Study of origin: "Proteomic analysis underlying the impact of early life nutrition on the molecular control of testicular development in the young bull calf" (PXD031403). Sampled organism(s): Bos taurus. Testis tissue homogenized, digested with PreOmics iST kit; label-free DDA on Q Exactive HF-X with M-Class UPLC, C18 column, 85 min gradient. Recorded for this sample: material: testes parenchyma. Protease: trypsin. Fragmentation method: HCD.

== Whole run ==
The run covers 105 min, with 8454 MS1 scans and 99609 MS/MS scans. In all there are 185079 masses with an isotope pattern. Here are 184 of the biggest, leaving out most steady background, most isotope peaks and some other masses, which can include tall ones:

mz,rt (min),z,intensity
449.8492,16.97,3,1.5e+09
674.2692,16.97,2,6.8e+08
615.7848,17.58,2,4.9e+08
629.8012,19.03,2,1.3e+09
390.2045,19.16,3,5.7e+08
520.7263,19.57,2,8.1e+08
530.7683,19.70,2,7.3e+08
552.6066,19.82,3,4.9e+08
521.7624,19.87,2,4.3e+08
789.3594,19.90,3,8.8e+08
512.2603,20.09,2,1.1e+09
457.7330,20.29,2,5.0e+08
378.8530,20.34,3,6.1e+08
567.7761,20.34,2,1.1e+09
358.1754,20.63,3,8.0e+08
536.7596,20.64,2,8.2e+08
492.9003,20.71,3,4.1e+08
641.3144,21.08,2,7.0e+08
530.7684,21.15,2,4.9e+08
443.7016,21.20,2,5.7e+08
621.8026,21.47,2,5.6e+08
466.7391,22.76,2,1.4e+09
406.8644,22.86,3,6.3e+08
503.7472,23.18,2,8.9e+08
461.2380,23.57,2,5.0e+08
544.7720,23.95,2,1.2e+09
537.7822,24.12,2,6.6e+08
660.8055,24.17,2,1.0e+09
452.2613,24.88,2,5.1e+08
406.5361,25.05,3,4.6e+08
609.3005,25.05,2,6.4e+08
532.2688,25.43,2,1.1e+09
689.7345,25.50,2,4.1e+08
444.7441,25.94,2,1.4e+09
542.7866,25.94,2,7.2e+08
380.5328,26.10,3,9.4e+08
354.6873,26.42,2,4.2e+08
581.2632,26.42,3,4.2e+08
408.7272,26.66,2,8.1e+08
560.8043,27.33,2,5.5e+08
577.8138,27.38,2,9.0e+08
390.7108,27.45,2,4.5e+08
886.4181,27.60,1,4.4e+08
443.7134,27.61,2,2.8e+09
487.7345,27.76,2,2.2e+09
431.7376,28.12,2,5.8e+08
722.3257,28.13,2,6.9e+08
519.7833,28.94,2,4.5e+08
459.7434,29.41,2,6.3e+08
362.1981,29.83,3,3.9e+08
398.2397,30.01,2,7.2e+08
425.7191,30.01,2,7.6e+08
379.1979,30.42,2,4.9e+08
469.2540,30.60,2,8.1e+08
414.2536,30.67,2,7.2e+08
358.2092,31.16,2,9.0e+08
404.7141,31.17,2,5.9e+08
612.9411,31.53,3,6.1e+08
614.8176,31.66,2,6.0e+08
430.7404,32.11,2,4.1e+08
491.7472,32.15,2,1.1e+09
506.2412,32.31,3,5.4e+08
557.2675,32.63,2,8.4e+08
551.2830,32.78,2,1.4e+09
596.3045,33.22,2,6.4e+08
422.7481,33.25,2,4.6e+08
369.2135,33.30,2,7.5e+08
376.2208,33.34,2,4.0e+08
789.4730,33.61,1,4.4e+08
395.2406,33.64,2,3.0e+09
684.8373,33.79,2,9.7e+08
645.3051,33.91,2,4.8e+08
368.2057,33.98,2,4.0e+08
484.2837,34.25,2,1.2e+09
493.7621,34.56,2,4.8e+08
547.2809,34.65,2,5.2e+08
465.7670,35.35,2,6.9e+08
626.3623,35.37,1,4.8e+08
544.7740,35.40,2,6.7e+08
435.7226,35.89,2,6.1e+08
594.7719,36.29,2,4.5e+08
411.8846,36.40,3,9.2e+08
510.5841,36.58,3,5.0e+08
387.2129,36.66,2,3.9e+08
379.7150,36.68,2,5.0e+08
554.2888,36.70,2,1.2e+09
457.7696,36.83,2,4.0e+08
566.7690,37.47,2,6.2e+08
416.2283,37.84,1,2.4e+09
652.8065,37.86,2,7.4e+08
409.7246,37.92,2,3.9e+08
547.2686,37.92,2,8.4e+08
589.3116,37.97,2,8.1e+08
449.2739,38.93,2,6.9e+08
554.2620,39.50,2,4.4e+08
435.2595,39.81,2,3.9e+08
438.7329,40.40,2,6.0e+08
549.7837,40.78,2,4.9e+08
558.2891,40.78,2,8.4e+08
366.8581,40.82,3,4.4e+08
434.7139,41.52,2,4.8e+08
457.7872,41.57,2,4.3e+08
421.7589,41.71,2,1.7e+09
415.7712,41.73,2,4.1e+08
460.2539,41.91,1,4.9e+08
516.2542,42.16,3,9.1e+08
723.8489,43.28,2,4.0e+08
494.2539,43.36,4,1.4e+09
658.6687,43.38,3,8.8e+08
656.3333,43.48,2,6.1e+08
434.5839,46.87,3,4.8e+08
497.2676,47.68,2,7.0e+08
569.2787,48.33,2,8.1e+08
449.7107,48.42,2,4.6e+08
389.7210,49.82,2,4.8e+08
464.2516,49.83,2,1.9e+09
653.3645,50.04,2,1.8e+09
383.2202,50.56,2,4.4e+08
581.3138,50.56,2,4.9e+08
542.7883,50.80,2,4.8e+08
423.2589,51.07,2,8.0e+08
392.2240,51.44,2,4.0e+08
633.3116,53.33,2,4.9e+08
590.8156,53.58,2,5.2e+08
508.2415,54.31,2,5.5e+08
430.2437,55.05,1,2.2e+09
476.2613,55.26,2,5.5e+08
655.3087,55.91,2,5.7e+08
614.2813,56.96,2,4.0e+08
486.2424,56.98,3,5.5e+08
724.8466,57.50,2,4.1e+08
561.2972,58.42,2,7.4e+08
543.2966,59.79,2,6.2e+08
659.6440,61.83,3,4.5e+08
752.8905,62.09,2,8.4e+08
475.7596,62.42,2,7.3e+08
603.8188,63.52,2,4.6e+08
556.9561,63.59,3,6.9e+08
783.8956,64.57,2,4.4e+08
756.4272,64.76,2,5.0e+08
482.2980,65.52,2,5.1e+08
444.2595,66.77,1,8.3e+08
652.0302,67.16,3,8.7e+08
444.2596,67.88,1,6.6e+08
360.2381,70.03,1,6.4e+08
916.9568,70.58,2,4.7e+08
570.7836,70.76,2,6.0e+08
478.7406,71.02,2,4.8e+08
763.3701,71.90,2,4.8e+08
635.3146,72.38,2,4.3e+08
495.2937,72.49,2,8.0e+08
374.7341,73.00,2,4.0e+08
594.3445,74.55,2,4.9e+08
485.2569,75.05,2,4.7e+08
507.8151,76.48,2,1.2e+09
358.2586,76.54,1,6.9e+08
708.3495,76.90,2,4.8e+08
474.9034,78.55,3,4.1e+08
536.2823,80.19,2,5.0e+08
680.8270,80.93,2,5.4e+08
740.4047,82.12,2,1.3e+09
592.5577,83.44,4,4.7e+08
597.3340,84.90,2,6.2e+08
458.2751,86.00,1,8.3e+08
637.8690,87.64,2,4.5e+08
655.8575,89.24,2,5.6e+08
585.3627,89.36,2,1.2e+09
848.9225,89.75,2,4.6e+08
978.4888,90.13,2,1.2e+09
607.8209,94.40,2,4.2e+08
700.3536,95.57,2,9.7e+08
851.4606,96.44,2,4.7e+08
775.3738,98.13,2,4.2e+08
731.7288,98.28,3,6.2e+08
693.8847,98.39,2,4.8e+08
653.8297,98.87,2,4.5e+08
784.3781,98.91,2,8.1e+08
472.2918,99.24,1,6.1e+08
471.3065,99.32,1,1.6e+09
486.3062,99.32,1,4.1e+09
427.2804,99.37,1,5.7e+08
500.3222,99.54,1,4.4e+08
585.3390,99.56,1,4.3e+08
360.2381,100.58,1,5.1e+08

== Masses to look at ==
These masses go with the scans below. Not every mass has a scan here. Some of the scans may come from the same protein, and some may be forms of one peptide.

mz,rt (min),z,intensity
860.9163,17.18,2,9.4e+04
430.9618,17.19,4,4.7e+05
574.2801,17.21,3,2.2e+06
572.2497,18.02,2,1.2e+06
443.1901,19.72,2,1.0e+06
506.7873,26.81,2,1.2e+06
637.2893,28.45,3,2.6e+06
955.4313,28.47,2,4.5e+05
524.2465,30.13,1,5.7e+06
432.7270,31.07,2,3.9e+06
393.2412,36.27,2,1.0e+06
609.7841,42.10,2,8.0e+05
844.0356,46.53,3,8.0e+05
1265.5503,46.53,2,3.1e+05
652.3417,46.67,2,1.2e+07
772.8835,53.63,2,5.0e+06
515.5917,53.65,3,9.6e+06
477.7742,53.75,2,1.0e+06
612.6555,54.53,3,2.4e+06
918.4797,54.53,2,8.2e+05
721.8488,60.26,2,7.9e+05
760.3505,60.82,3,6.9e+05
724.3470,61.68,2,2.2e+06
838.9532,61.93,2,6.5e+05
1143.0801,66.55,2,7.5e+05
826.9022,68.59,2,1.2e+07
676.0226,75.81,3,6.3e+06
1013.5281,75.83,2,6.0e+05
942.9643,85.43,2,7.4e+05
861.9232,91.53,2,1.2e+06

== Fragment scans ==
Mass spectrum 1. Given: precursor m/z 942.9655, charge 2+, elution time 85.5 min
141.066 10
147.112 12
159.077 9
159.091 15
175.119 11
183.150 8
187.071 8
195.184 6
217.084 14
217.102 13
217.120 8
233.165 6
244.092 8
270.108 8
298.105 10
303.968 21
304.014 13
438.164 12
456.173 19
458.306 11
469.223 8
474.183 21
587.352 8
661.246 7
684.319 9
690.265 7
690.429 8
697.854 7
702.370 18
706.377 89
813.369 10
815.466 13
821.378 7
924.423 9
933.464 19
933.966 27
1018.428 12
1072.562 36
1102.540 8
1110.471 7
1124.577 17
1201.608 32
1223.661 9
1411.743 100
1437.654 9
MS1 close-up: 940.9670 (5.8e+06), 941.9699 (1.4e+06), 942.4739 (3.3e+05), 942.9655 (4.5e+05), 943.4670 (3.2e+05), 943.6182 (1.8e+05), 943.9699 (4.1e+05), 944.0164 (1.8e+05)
Peptide call: GTEGEPLEEQLDEALVR (firm, 99%)
Protein: UBA7 protein (UBA7, Q5GF34)
Fragment annotation: 141.066 (b2-H2O); 159.077 (b2); 175.119 (y1); 187.071 (internal EG); 270.108 (b3-H2O); 456.173 (b5-H2O); 458.306 (y4); 474.183 (b5); 587.352 (y5); 684.319 (b7); 697.854 (y12-NH3++); 702.370 (y6); 706.377 (y12++); 813.369 (b8); 815.466 (y7); 933.966 (parent-H2O++); 1072.562 (y9); 1201.608 (y10); 1411.743 (y12)

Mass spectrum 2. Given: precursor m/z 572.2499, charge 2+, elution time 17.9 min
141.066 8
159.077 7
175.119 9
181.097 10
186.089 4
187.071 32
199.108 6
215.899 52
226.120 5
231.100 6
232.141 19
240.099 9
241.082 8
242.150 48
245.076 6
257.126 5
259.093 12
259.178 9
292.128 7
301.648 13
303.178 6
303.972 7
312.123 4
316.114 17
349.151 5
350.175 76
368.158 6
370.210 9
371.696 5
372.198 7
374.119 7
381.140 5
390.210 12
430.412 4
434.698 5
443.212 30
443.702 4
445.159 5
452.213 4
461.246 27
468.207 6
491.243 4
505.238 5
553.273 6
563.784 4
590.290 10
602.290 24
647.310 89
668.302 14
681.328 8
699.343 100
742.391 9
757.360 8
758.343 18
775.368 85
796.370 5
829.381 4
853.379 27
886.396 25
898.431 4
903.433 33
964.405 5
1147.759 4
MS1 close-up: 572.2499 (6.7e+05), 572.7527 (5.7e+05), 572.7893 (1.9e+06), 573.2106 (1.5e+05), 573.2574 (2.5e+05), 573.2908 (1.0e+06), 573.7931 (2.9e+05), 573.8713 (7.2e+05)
Peptide call: ADEEPPSADGR (firm, 99%)
Protein: Uncharacterized protein KIAA1143 homolog (Q3MHJ0)
Fragment annotation: 159.077 (a2); 175.119 (y1); 187.071 (b2); 232.141 (y2); 301.648 (y6++); 316.114 (b3); 350.175 (y7++); 374.119 (internal DEE); 445.159 (b4); 468.207 (internal PPSAD); 505.238 (y5); 602.290 (y6); 681.328 (y7-H2O); 699.343 (y7)

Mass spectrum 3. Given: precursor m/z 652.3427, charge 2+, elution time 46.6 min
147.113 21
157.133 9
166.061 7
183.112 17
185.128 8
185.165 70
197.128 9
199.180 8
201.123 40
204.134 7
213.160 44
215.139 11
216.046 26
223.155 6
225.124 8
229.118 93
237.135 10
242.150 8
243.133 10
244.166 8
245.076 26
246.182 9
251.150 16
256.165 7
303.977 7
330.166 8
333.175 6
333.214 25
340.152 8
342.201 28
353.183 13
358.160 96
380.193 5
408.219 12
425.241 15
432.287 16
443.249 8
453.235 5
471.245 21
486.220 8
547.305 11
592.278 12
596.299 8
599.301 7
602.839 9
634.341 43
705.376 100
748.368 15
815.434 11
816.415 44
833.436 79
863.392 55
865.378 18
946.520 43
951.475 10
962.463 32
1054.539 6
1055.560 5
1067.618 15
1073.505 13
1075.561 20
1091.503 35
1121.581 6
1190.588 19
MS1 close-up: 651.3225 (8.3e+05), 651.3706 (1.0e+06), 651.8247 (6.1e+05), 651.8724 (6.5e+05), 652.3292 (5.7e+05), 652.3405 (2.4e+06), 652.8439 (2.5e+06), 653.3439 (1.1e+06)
Peptide call: LDELQASDVSVK (firm, 99%)
Protein: Nucleoprotein TPR (TPR, A0AAA9T4R9)
Fragment annotation: 147.113 (y1); 201.123 (a2); 215.139 (internal EL-CO); 225.124 (internal EL-H2O); 229.118 (b2); 242.150 (internal LQ); 243.133 (internal EL); 245.076 (internal DE); 246.182 (y2); 330.166 (a3); 333.214 (y3); 340.152 (b3-H2O); 358.160 (b3); 408.219 (y8-H2O++); 443.249 (a4); 453.235 (b4-H2O); 471.245 (b4); 486.220 (internal DELQ); 547.305 (y5); 599.301 (b5); 634.341 (y6); 705.376 (y7); 816.415 (y8-NH3); 833.436 (y8); 946.520 (y9); 1075.561 (y10); 1190.588 (y11)

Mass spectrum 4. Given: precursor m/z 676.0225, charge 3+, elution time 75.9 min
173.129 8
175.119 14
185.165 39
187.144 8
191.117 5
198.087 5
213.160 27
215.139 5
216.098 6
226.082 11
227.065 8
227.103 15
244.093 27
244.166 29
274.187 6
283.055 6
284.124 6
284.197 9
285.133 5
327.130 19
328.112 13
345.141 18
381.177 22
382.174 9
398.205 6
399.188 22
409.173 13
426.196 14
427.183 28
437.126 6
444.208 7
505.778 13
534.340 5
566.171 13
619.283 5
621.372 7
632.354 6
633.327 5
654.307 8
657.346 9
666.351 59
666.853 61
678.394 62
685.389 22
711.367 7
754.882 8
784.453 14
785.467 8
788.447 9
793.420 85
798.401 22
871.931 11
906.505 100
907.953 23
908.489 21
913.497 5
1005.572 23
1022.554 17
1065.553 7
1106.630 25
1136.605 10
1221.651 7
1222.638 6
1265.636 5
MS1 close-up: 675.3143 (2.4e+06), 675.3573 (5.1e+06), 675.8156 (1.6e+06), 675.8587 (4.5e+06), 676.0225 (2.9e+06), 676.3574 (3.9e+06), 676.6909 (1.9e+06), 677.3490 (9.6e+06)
Peptide call: LVAFSSGVENPHGVWAVTR (firm, 99%)
Protein: procollagen-proline 3-dioxygenase (P3H3, A0AAA9T1J2)
Fragment annotation: 175.119 (y1); 185.165 (a2); 213.160 (b2); 284.197 (b3); 632.354 (y5); 633.327 (y11++); 711.367 (y13++); 754.882 (y14++); 788.447 (y7); 798.401 (y15++); 871.931 (y16++); 908.489 (y8-NH3); 1022.554 (y9); 1136.605 (y10); 1265.636 (y11)
Likely co-fragmented peptide: QDTVIDGSFIVR, charge 2, m/z 675.36; its peaks: 244.093 (b2); 274.187 (y2); 345.141 (b3); 444.208 (b4); 534.340 (y4); 621.372 (y5); 678.394 (y6); 793.420 (y7); 906.505 (y8); 1005.572 (y9); 1221.651 (y11)

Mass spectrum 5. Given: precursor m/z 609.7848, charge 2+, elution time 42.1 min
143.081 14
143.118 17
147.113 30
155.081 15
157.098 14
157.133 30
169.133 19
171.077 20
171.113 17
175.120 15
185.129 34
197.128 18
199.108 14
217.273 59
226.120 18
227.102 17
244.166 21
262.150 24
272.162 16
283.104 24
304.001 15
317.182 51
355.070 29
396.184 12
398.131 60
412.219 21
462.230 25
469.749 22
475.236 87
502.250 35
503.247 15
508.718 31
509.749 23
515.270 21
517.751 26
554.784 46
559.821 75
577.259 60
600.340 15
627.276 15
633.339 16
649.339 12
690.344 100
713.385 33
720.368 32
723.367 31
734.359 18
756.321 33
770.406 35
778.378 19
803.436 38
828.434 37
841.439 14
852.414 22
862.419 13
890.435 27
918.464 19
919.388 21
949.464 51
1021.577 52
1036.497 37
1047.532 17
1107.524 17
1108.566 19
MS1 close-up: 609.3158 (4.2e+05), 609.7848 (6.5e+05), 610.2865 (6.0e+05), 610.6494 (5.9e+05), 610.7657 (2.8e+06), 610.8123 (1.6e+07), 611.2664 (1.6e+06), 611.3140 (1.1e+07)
Peptide call: EGNDILDEASR (firm, 99%)
Protein: Laminin subunit alpha-2 (LAMA2, F1MMT2)
Fragment annotation: 175.120 (y1); 262.150 (y2); 283.104 (b3-H2O); 398.131 (b4-H2O); 462.230 (y4); 577.259 (y5); 690.344 (y6); 803.436 (y7); 918.464 (y8)

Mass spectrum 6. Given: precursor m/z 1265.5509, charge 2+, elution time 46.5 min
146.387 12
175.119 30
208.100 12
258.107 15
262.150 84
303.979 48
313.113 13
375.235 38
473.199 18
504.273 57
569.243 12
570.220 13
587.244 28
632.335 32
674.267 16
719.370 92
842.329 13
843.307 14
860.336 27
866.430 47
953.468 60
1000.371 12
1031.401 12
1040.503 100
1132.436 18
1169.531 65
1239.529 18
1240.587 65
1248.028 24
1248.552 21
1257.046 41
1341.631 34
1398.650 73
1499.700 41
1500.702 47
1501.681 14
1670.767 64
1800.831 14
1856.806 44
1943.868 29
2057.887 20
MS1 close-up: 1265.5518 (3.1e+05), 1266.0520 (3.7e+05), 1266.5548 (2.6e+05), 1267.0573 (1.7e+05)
Peptide call: AADSQNSGEGNTGTAESSFSQEISR (firm, 99%)
Protein: Nucleoprotein TPR (TPR, A0AAA9T4R9)
Fragment annotation: 175.119 (y1); 258.107 (b3); 262.150 (y2); 375.235 (y3); 473.199 (b5); 504.273 (y4); 569.243 (b6-H2O); 570.220 (b6-NH3); 587.244 (b6); 632.335 (y5); 674.267 (b7); 719.370 (y6); 842.329 (b9-H2O); 843.307 (b9-NH3); 860.336 (b9); 866.430 (y7); 953.468 (y8); 1031.401 (b11); 1040.503 (y9); 1132.436 (b12); 1169.531 (y10); 1240.587 (y11); 1257.046 (parent-NH3++); 1341.631 (y12); 1398.650 (y13); 1499.700 (y14); 1500.702 (y14 M+1); 1670.767 (y16); 1856.806 (y18); 1943.868 (y19); 2057.887 (y20)

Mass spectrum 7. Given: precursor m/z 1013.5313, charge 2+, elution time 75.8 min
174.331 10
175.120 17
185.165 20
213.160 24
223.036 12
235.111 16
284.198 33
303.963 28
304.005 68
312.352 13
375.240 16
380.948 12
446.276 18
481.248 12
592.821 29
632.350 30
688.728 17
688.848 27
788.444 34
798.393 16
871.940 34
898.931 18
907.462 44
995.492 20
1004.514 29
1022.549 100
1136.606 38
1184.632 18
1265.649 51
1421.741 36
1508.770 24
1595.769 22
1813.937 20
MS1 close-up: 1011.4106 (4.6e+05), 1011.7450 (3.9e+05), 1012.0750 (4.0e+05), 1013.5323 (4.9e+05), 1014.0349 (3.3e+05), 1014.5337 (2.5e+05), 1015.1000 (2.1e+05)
The same neutral mass as scan 4, at another charge and at about the same time. Recurring here: scan 4's y1, y5, y7, y9, y10, y11, y15++ and y16++.
Peptide call: LVAFSSGVENPHGVWAVTR (firm, 99%)
Protein: procollagen-proline 3-dioxygenase (P3H3, A0AAA9T1J2)
Fragment annotation: 175.120 (y1); 185.165 (a2); 213.160 (b2); 235.111 (internal FS); 284.198 (b3); 375.240 (y3); 446.276 (y4); 632.350 (y5); 688.848 (b14-H2O++); 788.444 (y7); 798.393 (y15++); 871.940 (y16++); 898.931 (y17-NH3++); 907.462 (y17++); 1004.514 (b10); 1022.549 (y9); 1136.606 (y10); 1265.649 (y11); 1421.741 (y13); 1508.770 (y14); 1813.937 (y17)

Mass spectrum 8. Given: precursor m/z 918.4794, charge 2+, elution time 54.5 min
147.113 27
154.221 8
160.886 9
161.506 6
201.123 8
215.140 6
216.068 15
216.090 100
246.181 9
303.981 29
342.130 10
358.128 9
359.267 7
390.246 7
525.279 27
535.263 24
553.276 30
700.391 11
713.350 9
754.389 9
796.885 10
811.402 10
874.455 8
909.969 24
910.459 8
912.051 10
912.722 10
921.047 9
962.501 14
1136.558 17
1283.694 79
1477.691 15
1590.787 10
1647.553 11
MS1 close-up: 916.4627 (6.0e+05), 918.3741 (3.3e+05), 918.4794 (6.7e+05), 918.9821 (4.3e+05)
Peptide call: TINSHPQALSSPEDLVK (firm, 99%)
Protein: UBA7 protein (UBA7, Q5GF34)
Fragment annotation: 147.113 (y1); 201.123 (internal LS); 215.140 (b2); 246.181 (y2); 342.130 (internal PED); 359.267 (y3); 525.279 (b10++); 535.263 (b5-H2O); 553.276 (b5); 700.391 (y6); 754.389 (y14++); 811.402 (y15++); 874.455 (y8); 909.969 (parent-NH3++); 962.501 (b9); 1136.558 (b11); 1283.694 (y12); 1477.691 (b14); 1590.787 (b15)

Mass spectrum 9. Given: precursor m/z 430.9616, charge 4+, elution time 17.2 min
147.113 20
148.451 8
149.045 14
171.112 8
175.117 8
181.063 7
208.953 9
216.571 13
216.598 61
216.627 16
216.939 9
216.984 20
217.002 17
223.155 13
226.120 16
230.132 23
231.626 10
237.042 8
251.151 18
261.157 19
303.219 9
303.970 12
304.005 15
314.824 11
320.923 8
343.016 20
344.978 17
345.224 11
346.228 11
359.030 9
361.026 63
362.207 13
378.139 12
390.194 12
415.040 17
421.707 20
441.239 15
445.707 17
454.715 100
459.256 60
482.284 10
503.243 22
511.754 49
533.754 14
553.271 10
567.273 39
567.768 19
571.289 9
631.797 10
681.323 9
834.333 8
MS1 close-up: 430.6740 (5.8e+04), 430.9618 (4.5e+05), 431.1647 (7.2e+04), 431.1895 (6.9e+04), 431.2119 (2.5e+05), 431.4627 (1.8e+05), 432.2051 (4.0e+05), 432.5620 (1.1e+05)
Peptide call: HLEQRDEPQEPTNK (firm, 99%)
Protein: Nucleoprotein TPR (TPR, A0AAA9T4R9)
Fragment annotation: 147.113 (y1); 223.155 (a2); 230.132 (y4++); 251.151 (b2); 261.157 (y2); 362.207 (y3); 390.194 (b6++); 445.707 (b7-H2O++); 454.715 (b7++); 459.256 (y4); 503.243 (b8++); 567.273 (b9++); 631.797 (b10++)

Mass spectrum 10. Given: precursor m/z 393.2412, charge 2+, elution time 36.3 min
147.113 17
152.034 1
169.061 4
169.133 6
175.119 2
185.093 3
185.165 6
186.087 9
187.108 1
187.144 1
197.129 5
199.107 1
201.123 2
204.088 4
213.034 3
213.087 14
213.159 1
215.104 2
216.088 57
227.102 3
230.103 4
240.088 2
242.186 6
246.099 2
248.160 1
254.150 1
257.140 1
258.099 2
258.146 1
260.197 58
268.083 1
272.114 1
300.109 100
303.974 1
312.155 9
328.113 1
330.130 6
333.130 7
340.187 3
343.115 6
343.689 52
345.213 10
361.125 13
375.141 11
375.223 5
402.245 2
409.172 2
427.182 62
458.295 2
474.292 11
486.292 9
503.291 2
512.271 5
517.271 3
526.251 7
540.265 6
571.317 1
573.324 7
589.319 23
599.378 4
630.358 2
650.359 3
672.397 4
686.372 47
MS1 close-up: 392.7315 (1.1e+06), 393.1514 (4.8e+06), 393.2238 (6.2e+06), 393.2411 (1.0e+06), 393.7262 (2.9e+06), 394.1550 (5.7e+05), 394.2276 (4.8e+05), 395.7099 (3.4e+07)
Peptide call: LVDIPTK (fair, 70%); else IVDIPTK (speculative, 10%); else LVPESLK (speculative, 5%)
Protein: Regulator of G-protein signaling 9 (RGS9, O46469), if the peptide is right
Fragment annotation (first sequence): 147.113 (y1); 185.165 (a2); 213.159 (b2); 248.160 (y2); 345.213 (y3); 458.295 (y4); 573.324 (y5); 672.397 (y6)

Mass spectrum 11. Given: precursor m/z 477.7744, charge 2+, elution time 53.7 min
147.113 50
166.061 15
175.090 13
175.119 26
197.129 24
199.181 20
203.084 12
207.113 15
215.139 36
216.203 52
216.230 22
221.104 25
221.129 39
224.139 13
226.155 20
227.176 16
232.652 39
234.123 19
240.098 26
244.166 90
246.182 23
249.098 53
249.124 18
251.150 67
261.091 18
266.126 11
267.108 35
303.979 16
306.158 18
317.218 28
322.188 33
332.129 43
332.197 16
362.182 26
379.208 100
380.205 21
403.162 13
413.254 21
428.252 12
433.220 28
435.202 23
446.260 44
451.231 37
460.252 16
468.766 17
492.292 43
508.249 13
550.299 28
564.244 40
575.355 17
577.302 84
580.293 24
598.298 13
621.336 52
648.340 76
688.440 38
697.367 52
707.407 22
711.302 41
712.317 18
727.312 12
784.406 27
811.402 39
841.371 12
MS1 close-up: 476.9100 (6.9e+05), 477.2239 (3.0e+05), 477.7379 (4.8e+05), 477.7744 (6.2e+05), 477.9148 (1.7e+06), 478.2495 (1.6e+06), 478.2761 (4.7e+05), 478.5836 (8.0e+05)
Peptide call: EHLAFLPK (firm, 99%)
Protein: COMM domain containing 2 (COMMD2, A0AAA9TLK0)
Fragment annotation: 147.113 (y1); 226.155 (y2-H2O); 244.166 (y2); 249.098 (b2-H2O); 267.108 (b2); 322.188 (internal HLA); 332.197 (internal LAF); 362.182 (b3-H2O); 413.254 (y7++); 433.220 (b4-H2O); 451.231 (b4); 468.766 (parent-H2O++); 575.355 (y5); 580.293 (b5-H2O); 598.298 (b5); 688.440 (y6)

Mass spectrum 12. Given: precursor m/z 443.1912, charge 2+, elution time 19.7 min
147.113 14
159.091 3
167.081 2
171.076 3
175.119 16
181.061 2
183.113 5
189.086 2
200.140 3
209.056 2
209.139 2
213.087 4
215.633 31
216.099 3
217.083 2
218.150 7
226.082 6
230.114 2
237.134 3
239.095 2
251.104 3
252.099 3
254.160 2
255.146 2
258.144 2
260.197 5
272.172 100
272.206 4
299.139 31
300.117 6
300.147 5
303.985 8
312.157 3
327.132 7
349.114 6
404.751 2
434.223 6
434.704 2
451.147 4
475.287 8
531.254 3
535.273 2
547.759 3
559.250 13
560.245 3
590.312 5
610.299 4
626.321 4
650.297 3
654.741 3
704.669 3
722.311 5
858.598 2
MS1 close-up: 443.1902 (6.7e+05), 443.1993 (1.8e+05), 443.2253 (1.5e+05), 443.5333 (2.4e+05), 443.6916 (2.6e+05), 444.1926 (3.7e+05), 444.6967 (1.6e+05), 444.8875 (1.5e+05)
Peptide call: YYGDDPR (tentative, 50%)
Protein: Laminin subunit alpha-2 (LAMA2, F1MMT2), if the peptide is right
Fragment annotation: 175.119 (y1); 213.087 (internal DP); 254.160 (y2-H2O); 255.146 (y2-NH3); 272.172 (y2); 299.139 (a2); 327.132 (b2); 451.147 (internal YGDD); 559.250 (y5); 722.311 (y6)

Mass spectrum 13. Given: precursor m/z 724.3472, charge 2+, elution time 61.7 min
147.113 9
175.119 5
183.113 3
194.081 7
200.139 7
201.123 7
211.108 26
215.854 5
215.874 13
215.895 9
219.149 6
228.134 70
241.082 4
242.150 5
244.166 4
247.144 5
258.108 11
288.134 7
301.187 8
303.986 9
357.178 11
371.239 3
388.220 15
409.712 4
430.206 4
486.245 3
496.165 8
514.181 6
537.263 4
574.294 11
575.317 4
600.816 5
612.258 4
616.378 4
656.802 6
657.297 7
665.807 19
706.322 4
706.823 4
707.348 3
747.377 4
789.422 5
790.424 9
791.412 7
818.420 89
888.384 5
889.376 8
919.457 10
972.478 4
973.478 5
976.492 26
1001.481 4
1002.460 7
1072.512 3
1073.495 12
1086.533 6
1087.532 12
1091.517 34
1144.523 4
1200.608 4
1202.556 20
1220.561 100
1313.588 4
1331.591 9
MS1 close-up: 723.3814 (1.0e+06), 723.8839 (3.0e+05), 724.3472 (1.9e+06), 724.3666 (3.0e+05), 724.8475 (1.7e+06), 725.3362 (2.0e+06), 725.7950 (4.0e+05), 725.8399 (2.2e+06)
Peptide call: VQEDGTPFWSGPK (firm, 99%)
Protein: UBA7 protein (UBA7, Q5GF34)
Fragment annotation: 147.113 (y1); 200.139 (a2); 211.108 (b2-NH3); 228.134 (b2); 244.166 (y2); 258.108 (internal QE); 301.187 (y3); 357.178 (b3); 388.220 (y4); 409.712 (y7++); 537.263 (y10-H2O++); 574.294 (y5); 612.258 (b6-H2O); 665.807 (y12-H2O++); 818.420 (y7); 919.457 (y8); 976.492 (y9); 1073.495 (y10-H2O); 1091.517 (y10); 1202.556 (y11-H2O); 1220.561 (y11); 1331.591 (y12-NH3)

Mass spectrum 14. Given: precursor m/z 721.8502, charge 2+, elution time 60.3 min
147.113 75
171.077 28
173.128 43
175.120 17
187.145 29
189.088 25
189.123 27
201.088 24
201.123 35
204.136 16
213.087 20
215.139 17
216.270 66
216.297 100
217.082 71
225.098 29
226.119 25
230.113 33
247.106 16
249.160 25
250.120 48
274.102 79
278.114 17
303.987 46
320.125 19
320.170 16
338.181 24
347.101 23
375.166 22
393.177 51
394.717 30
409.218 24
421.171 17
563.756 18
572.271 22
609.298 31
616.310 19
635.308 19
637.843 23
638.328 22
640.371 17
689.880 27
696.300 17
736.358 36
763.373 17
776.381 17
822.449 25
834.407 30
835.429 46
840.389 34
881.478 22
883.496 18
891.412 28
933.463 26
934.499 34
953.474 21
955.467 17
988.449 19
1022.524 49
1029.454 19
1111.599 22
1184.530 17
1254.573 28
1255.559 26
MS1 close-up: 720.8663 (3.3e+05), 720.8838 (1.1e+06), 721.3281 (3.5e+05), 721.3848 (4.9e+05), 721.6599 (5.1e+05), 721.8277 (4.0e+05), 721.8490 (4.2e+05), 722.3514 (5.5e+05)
Peptide call: TDGFAEAIHSPQVA (firm, 99%)
Protein: Nucleoprotein TPR (TPR, A0AAA9T4R9)
Fragment annotation: 189.088 (a2); 189.123 (y2); 217.082 (b2); 274.102 (b3); 320.125 (internal DGF); 320.170 (internal IHS-H2O); 338.181 (internal IHS); 393.177 (a4); 409.218 (internal AIHS); 421.171 (b4); 563.756 (b11++); 638.328 (y6); 822.449 (y8); 933.463 (y9-H2O); 1022.524 (y10); 1029.454 (b10); 1254.573 (b12)

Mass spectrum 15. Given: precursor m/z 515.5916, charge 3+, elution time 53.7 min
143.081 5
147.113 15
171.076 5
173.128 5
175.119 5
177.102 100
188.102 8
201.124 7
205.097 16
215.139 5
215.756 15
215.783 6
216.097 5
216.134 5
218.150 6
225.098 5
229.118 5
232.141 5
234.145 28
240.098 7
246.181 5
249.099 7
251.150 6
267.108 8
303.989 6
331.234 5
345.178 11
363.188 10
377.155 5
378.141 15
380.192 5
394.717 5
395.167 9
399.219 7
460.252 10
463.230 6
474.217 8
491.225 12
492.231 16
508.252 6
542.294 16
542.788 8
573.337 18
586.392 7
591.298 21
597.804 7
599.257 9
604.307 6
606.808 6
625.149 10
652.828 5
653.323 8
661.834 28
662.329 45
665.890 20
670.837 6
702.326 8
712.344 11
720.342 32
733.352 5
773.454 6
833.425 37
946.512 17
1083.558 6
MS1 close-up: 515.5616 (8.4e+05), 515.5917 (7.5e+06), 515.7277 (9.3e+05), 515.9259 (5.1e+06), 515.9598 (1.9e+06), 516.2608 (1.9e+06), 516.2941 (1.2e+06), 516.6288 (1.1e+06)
Peptide call: GFQEHIIEVEESK (firm, 99%)
Protein: Nucleoprotein TPR (TPR, A0AAA9T4R9)
Fragment annotation: 147.113 (y1); 177.102 (a2); 201.124 (internal EV-CO); 205.097 (b2); 216.134 (y2-H2O); 229.118 (internal EV); 234.145 (y2); 249.099 (internal EH-H2O); 251.150 (internal HI); 267.108 (internal EH); 345.178 (y3-H2O); 363.188 (y3); 377.155 (internal QEH-H2O); 380.192 (internal EHI); 395.167 (internal QEH); 474.217 (y4-H2O); 492.231 (y4); 508.252 (internal QEHI); 591.298 (y5); 597.804 (y10-H2O++); 599.257 (b5); 606.808 (y10++); 661.834 (y11-H2O++); 662.329 (y11-NH3++); 670.837 (y11++); 702.326 (y6-H2O); 712.344 (b6); 720.342 (y6); 833.425 (y7); 946.512 (y8)

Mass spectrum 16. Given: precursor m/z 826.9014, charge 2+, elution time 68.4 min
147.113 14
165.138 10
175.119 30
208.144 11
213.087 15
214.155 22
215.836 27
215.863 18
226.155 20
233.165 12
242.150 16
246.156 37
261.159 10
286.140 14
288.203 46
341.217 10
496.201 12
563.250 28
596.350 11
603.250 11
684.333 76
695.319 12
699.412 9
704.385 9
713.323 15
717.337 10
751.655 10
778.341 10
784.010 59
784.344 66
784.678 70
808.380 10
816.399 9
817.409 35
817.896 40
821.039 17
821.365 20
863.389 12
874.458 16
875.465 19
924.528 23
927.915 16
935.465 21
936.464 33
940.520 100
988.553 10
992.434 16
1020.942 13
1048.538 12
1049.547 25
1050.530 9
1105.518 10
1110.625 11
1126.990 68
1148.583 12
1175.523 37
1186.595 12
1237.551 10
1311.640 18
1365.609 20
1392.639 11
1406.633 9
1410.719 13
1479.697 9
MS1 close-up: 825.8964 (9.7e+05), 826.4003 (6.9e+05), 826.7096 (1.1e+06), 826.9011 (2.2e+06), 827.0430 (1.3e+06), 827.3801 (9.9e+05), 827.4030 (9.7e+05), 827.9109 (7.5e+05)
Peptide call: IFASELELDSPSGC[Carbamidomethyl]K (fair, 65%)
Protein: UBA7 protein (UBA7, Q5GF34), if the peptide is right
Fragment annotation: 147.113 (y1); 233.165 (a2); 261.159 (b2); 817.896 (parent-H2O++); 863.389 (y8); 992.434 (y9); 1105.518 (y10); 1392.639 (y13)

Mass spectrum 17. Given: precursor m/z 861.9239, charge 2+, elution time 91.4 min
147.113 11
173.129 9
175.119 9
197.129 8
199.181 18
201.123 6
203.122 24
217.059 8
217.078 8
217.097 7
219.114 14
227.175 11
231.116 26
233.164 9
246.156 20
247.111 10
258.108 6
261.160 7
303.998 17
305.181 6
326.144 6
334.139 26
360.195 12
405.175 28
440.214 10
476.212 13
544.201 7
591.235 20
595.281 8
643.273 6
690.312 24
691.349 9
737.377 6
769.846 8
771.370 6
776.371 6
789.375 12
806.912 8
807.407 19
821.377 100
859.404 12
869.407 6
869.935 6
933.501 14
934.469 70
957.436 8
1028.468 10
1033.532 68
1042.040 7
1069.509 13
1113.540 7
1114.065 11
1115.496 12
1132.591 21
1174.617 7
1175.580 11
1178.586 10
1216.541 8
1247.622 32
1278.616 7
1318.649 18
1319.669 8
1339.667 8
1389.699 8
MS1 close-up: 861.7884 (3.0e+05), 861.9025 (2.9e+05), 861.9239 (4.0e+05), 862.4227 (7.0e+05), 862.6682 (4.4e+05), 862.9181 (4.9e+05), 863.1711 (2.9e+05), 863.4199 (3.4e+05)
Peptide call: DAFAADVVLPESFDAR (firm, 99%)
Protein: Cathepsin B (CTSB, P07688)
Fragment annotation: 175.119 (y1); 219.114 (internal AF); 246.156 (y2); 258.108 (internal AAD); 334.139 (b3); 405.175 (b4); 476.212 (b5); 591.235 (b6); 595.281 (y5); 690.312 (b7); 771.370 (b8-H2O); 789.375 (b8); 821.377 (y7); 934.469 (y8); 1033.532 (y9); 1132.591 (y10); 1247.622 (y11); 1318.649 (y12); 1389.699 (y13)

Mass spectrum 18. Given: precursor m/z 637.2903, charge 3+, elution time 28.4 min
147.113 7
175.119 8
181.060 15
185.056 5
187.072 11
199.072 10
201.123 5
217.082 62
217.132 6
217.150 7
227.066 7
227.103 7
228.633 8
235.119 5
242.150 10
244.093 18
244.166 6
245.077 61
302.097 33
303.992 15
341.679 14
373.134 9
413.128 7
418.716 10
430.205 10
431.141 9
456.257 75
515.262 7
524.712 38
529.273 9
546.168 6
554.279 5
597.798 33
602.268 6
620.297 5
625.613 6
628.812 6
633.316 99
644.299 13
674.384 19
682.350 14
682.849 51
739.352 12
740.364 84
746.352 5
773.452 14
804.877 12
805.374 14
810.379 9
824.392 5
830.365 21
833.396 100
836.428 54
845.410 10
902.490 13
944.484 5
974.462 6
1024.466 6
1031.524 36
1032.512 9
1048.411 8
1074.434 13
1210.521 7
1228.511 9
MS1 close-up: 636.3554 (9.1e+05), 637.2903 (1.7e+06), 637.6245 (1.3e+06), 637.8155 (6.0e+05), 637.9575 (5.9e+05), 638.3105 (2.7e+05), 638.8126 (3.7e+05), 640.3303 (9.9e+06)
Peptide call: DEGEDVASRDPGPEPPSR (firm, 99%)
Protein: procollagen-proline 3-dioxygenase (P3H3, A0AAA9T1J2)
Fragment annotation: 175.119 (y1); 187.072 (internal EG); 217.082 (a2); 227.066 (b2-H2O); 227.103 (internal PE); 228.633 (y4++); 245.077 (b2); 302.097 (b3); 341.679 (y6++); 413.128 (b4-H2O); 418.716 (y8++); 430.205 (internal ASRD); 431.141 (b4); 456.257 (y4); 546.168 (b5); 554.279 (y10++); 597.798 (y11++); 633.316 (y12++); 682.350 (y6); 682.849 (y13++); 740.364 (y14++); 804.877 (y15++); 805.374 (y15++ M+1); 824.392 (y16-H2O++); 833.396 (y16++); 836.428 (y8); 1074.434 (b10); 1228.511 (b12)
Likely co-fragmented peptide: DQEEVSQAIQK, charge 2, m/z 637.81; its peaks: 147.113 (y1); 244.093 (b2); 373.134 (b3); 674.384 (y6); 773.452 (y7); 902.490 (y8)

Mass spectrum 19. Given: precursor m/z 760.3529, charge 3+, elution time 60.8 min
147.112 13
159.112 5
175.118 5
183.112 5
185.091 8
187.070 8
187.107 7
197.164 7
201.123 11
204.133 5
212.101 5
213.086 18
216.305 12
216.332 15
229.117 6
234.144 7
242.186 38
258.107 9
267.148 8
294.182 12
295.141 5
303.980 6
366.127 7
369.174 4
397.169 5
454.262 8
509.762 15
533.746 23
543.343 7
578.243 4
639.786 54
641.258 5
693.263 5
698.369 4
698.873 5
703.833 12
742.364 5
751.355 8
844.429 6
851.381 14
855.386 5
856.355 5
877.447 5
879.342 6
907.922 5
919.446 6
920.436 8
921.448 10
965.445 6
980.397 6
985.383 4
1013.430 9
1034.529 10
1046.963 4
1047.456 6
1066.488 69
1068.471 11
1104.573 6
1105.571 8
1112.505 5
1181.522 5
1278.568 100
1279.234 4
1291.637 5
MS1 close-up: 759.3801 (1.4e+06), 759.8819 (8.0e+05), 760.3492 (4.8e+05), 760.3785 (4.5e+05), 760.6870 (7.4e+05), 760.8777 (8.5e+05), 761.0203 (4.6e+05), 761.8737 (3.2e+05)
Peptide call: VSYDLGSGMASVVSNQNHNDGK (good, 90%)
Protein: Laminin subunit alpha-2 (LAMA2, F1MMT2)
Fragment annotation: 147.112 (y1); 159.112 (a2); 187.107 (b2); 204.133 (y2); 851.381 (y17++); 907.922 (y18++); 965.445 (y19++); 1013.430 (y9); 1046.963 (y20++); 1047.456 (y20++ M+1); 1068.471 (b11); 1112.505 (y10)

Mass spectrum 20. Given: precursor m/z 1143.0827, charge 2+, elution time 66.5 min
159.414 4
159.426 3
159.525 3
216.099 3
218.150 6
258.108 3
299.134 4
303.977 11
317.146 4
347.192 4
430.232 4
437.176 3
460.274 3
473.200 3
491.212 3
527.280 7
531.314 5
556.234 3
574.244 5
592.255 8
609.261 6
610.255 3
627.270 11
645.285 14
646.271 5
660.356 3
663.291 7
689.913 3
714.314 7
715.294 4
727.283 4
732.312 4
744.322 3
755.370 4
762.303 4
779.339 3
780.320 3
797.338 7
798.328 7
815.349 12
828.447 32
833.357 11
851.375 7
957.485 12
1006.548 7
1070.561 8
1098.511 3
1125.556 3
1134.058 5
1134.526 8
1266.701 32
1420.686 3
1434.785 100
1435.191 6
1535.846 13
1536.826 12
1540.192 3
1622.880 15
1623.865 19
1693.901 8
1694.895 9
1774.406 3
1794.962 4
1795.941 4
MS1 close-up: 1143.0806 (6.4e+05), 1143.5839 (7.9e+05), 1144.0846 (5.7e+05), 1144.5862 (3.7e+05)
Peptide call: SSTSQTASTPAPVIEPAEAIEAK (firm, 99%)
Protein: Nucleoprotein TPR (TPR, A0AAA9T4R9)
Fragment annotation: 216.099 (internal SQ); 218.150 (y2); 258.108 (b3-H2O); 299.134 (internal TSQ-H2O); 317.146 (internal TSQ); 347.192 (y3); 460.274 (y4); 473.200 (b5-H2O); 491.212 (b5); 531.314 (y5); 574.244 (b6-H2O); 592.255 (b6); 645.285 (b7-H2O); 646.271 (b7-NH3); 660.356 (y6); 663.291 (b7); 732.312 (b8-H2O); 828.447 (y8); 833.357 (b9-H2O); 851.375 (b9); 957.485 (y9); 1070.561 (y10); 1098.511 (b12-H2O); 1134.058 (parent-H2O++); 1266.701 (y12); 1434.785 (y14); 1535.846 (y15); 1622.880 (y16); 1693.901 (y17); 1694.895 (y17 M+1); 1794.962 (y18)

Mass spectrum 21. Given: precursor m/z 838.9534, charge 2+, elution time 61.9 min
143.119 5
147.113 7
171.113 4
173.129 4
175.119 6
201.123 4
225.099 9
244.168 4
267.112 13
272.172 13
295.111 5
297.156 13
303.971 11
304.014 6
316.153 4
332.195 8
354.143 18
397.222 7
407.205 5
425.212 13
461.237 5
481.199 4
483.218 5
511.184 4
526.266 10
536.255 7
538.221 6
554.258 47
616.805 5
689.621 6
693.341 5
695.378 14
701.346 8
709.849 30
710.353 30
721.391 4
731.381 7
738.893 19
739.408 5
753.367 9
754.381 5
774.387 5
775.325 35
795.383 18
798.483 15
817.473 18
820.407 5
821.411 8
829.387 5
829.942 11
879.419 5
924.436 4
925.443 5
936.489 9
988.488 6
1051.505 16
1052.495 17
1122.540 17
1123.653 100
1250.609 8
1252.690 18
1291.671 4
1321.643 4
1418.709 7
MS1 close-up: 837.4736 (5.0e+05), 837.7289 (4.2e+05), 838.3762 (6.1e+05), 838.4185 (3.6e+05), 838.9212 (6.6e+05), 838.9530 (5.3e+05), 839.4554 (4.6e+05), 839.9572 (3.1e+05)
Peptide call: TVSHEPLDTALLQPR (firm, 99%)
Protein: UBA7 protein (UBA7, Q5GF34)
Fragment annotation: 173.129 (a2); 175.119 (y1); 201.123 (b2); 225.099 (internal SH); 272.172 (y2); 354.143 (internal SHE); 397.222 (a4); 407.205 (b4-H2O); 425.212 (b4); 526.266 (a5); 554.258 (b5); 695.378 (y12++); 738.893 (y13++); 798.483 (y7); 829.942 (parent-H2O++); 879.419 (b8); 1051.505 (b10); 1123.653 (y10); 1252.690 (y11)
Likely co-fragmented peptide: GLSPAQADSQFLENAK, charge 2, m/z 838.42; its peaks: 147.113 (y1); 171.113 (b2); 332.195 (y3); 461.237 (y4); 721.391 (y6); 1122.540 (y10); 1250.609 (y11); 1321.643 (y12)

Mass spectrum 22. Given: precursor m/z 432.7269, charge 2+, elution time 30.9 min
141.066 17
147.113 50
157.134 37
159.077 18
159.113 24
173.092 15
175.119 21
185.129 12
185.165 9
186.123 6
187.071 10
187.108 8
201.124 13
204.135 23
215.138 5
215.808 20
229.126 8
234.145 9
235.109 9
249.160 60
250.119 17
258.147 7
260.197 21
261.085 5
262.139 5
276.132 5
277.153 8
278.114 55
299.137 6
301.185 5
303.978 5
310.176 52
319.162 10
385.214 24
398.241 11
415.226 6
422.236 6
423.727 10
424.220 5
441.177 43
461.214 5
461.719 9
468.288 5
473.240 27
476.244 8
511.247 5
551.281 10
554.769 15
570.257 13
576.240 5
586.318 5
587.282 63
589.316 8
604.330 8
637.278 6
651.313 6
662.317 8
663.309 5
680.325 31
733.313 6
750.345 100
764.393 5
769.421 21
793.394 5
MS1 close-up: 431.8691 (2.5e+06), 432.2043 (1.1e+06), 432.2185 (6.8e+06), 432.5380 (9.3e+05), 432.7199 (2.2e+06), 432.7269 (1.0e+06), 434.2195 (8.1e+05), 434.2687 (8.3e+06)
Peptide call: ALEEFQK (tentative, 50%); else ALEEAGFK (tentative, 45%)
Protein: Complement component C8 beta chain (C8B, F1N102), if the peptide is right
Fragment annotation (first sequence): 147.113 (y1); 157.134 (a2); 185.129 (b2); 258.147 (y2-NH3); 422.236 (y3); 423.727 (parent-H2O++); 424.220 (parent-NH3++); 551.281 (y4); 662.317 (y5-H2O); 663.309 (y5-NH3); 680.325 (y5); 793.394 (y6)

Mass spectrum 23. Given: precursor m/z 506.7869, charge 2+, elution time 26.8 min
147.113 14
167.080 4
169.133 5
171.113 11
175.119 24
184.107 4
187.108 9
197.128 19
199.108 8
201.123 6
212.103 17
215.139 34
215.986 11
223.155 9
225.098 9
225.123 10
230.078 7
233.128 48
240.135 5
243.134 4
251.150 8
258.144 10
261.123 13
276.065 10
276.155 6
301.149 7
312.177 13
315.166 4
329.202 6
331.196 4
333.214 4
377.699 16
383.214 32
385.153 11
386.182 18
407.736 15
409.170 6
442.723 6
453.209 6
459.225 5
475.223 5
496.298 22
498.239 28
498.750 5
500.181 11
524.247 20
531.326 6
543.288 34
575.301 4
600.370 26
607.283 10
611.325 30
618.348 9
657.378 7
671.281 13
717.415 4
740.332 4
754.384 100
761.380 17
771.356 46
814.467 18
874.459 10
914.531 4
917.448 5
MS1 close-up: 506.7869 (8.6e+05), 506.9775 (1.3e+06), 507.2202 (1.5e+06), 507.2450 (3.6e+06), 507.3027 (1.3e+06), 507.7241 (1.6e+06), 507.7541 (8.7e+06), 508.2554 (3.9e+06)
Peptide call: PTPVVSTPSK (fair, 65%)
Protein: Nucleoprotein TPR (TPR, A0AAA9T4R9), if the peptide is right
Fragment annotation: 147.113 (y1); 171.113 (a2); 199.108 (b2); 331.196 (y3); 407.736 (y8++); 618.348 (y6); 717.415 (y7); 814.467 (y8)

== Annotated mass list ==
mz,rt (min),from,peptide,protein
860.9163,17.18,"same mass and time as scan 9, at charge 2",HLEQRDEPQEPTNK,TPR
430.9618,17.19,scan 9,HLEQRDEPQEPTNK,TPR
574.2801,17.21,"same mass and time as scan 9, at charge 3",HLEQRDEPQEPTNK,TPR
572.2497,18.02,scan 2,ADEEPPSADGR,Uncharacterized protein KIAA1143 homolog (Q3MHJ0)
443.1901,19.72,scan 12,YYGDDPR (uncertain),"LAMA2, if the peptide is right"
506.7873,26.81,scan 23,PTPVVSTPSK (uncertain),"TPR, if the peptide is right"
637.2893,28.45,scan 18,DEGEDVASRDPGPEPPSR,P3H3
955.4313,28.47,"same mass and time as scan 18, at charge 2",DEGEDVASRDPGPEPPSR,P3H3
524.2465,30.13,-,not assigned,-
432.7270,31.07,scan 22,ALEEFQK (only a guess),"C8B, if the peptide is right"
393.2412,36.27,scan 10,LVDIPTK (uncertain),"RGS9, if the peptide is right"
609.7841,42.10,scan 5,EGNDILDEASR,LAMA2
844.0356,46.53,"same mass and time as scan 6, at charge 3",AADSQNSGEGNTGTAESSFSQEISR,TPR
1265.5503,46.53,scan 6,AADSQNSGEGNTGTAESSFSQEISR,TPR
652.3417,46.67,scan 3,LDELQASDVSVK,TPR
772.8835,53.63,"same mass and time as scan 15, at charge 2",GFQEHIIEVEESK,TPR
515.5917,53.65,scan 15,GFQEHIIEVEESK,TPR
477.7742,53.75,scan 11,EHLAFLPK,COMMD2
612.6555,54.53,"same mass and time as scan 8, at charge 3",TINSHPQALSSPEDLVK,UBA7
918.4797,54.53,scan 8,TINSHPQALSSPEDLVK,UBA7
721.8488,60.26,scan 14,TDGFAEAIHSPQVA,TPR
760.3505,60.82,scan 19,VSYDLGSGMASVVSNQNHNDGK,LAMA2
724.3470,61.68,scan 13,VQEDGTPFWSGPK,UBA7
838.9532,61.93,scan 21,TVSHEPLDTALLQPR,UBA7
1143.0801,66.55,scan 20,SSTSQTASTPAPVIEPAEAIEAK,TPR
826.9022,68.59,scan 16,IFASELELDSPSGC[Carbamidomethyl]K (uncertain),"UBA7, if the peptide is right"
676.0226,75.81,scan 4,LVAFSSGVENPHGVWAVTR,P3H3
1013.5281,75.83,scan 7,LVAFSSGVENPHGVWAVTR,P3H3
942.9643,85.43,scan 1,GTEGEPLEEQLDEALVR,UBA7
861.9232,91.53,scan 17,DAFAADVVLPESFDAR,CTSB

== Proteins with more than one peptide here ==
- Scans 1, 8, 13 and 21: 4 peptides of UBA7 protein (UBA7, Q5GF34). These scans cover residues 261-275, 330-346, 627-643 and 695-707 of its 998 residues. Scan 16 may belong here too.
- Scans 3, 6, 9, 14, 15 and 20: 6 peptides of Nucleoprotein TPR (TPR, A0AAA9T4R9). These scans cover residues 242-253, 399-411, 721-743, 1698-1711, 2104-2128 and 2219-2232 of its 2436 residues. Scan 23 may belong here too.
- Scans 4, 7 and 18: 2 peptides of procollagen-proline 3-dioxygenase (P3H3, A0AAA9T1J2). These scans cover residues 663-681 and 715-732 of its 751 residues.
- Scans 5 and 19: 2 peptides of Laminin subunit alpha-2 (LAMA2, F1MMT2). These scans cover residues 1840-1850 and 2404-2425 of its 3122 residues. Scan 12 may belong here too.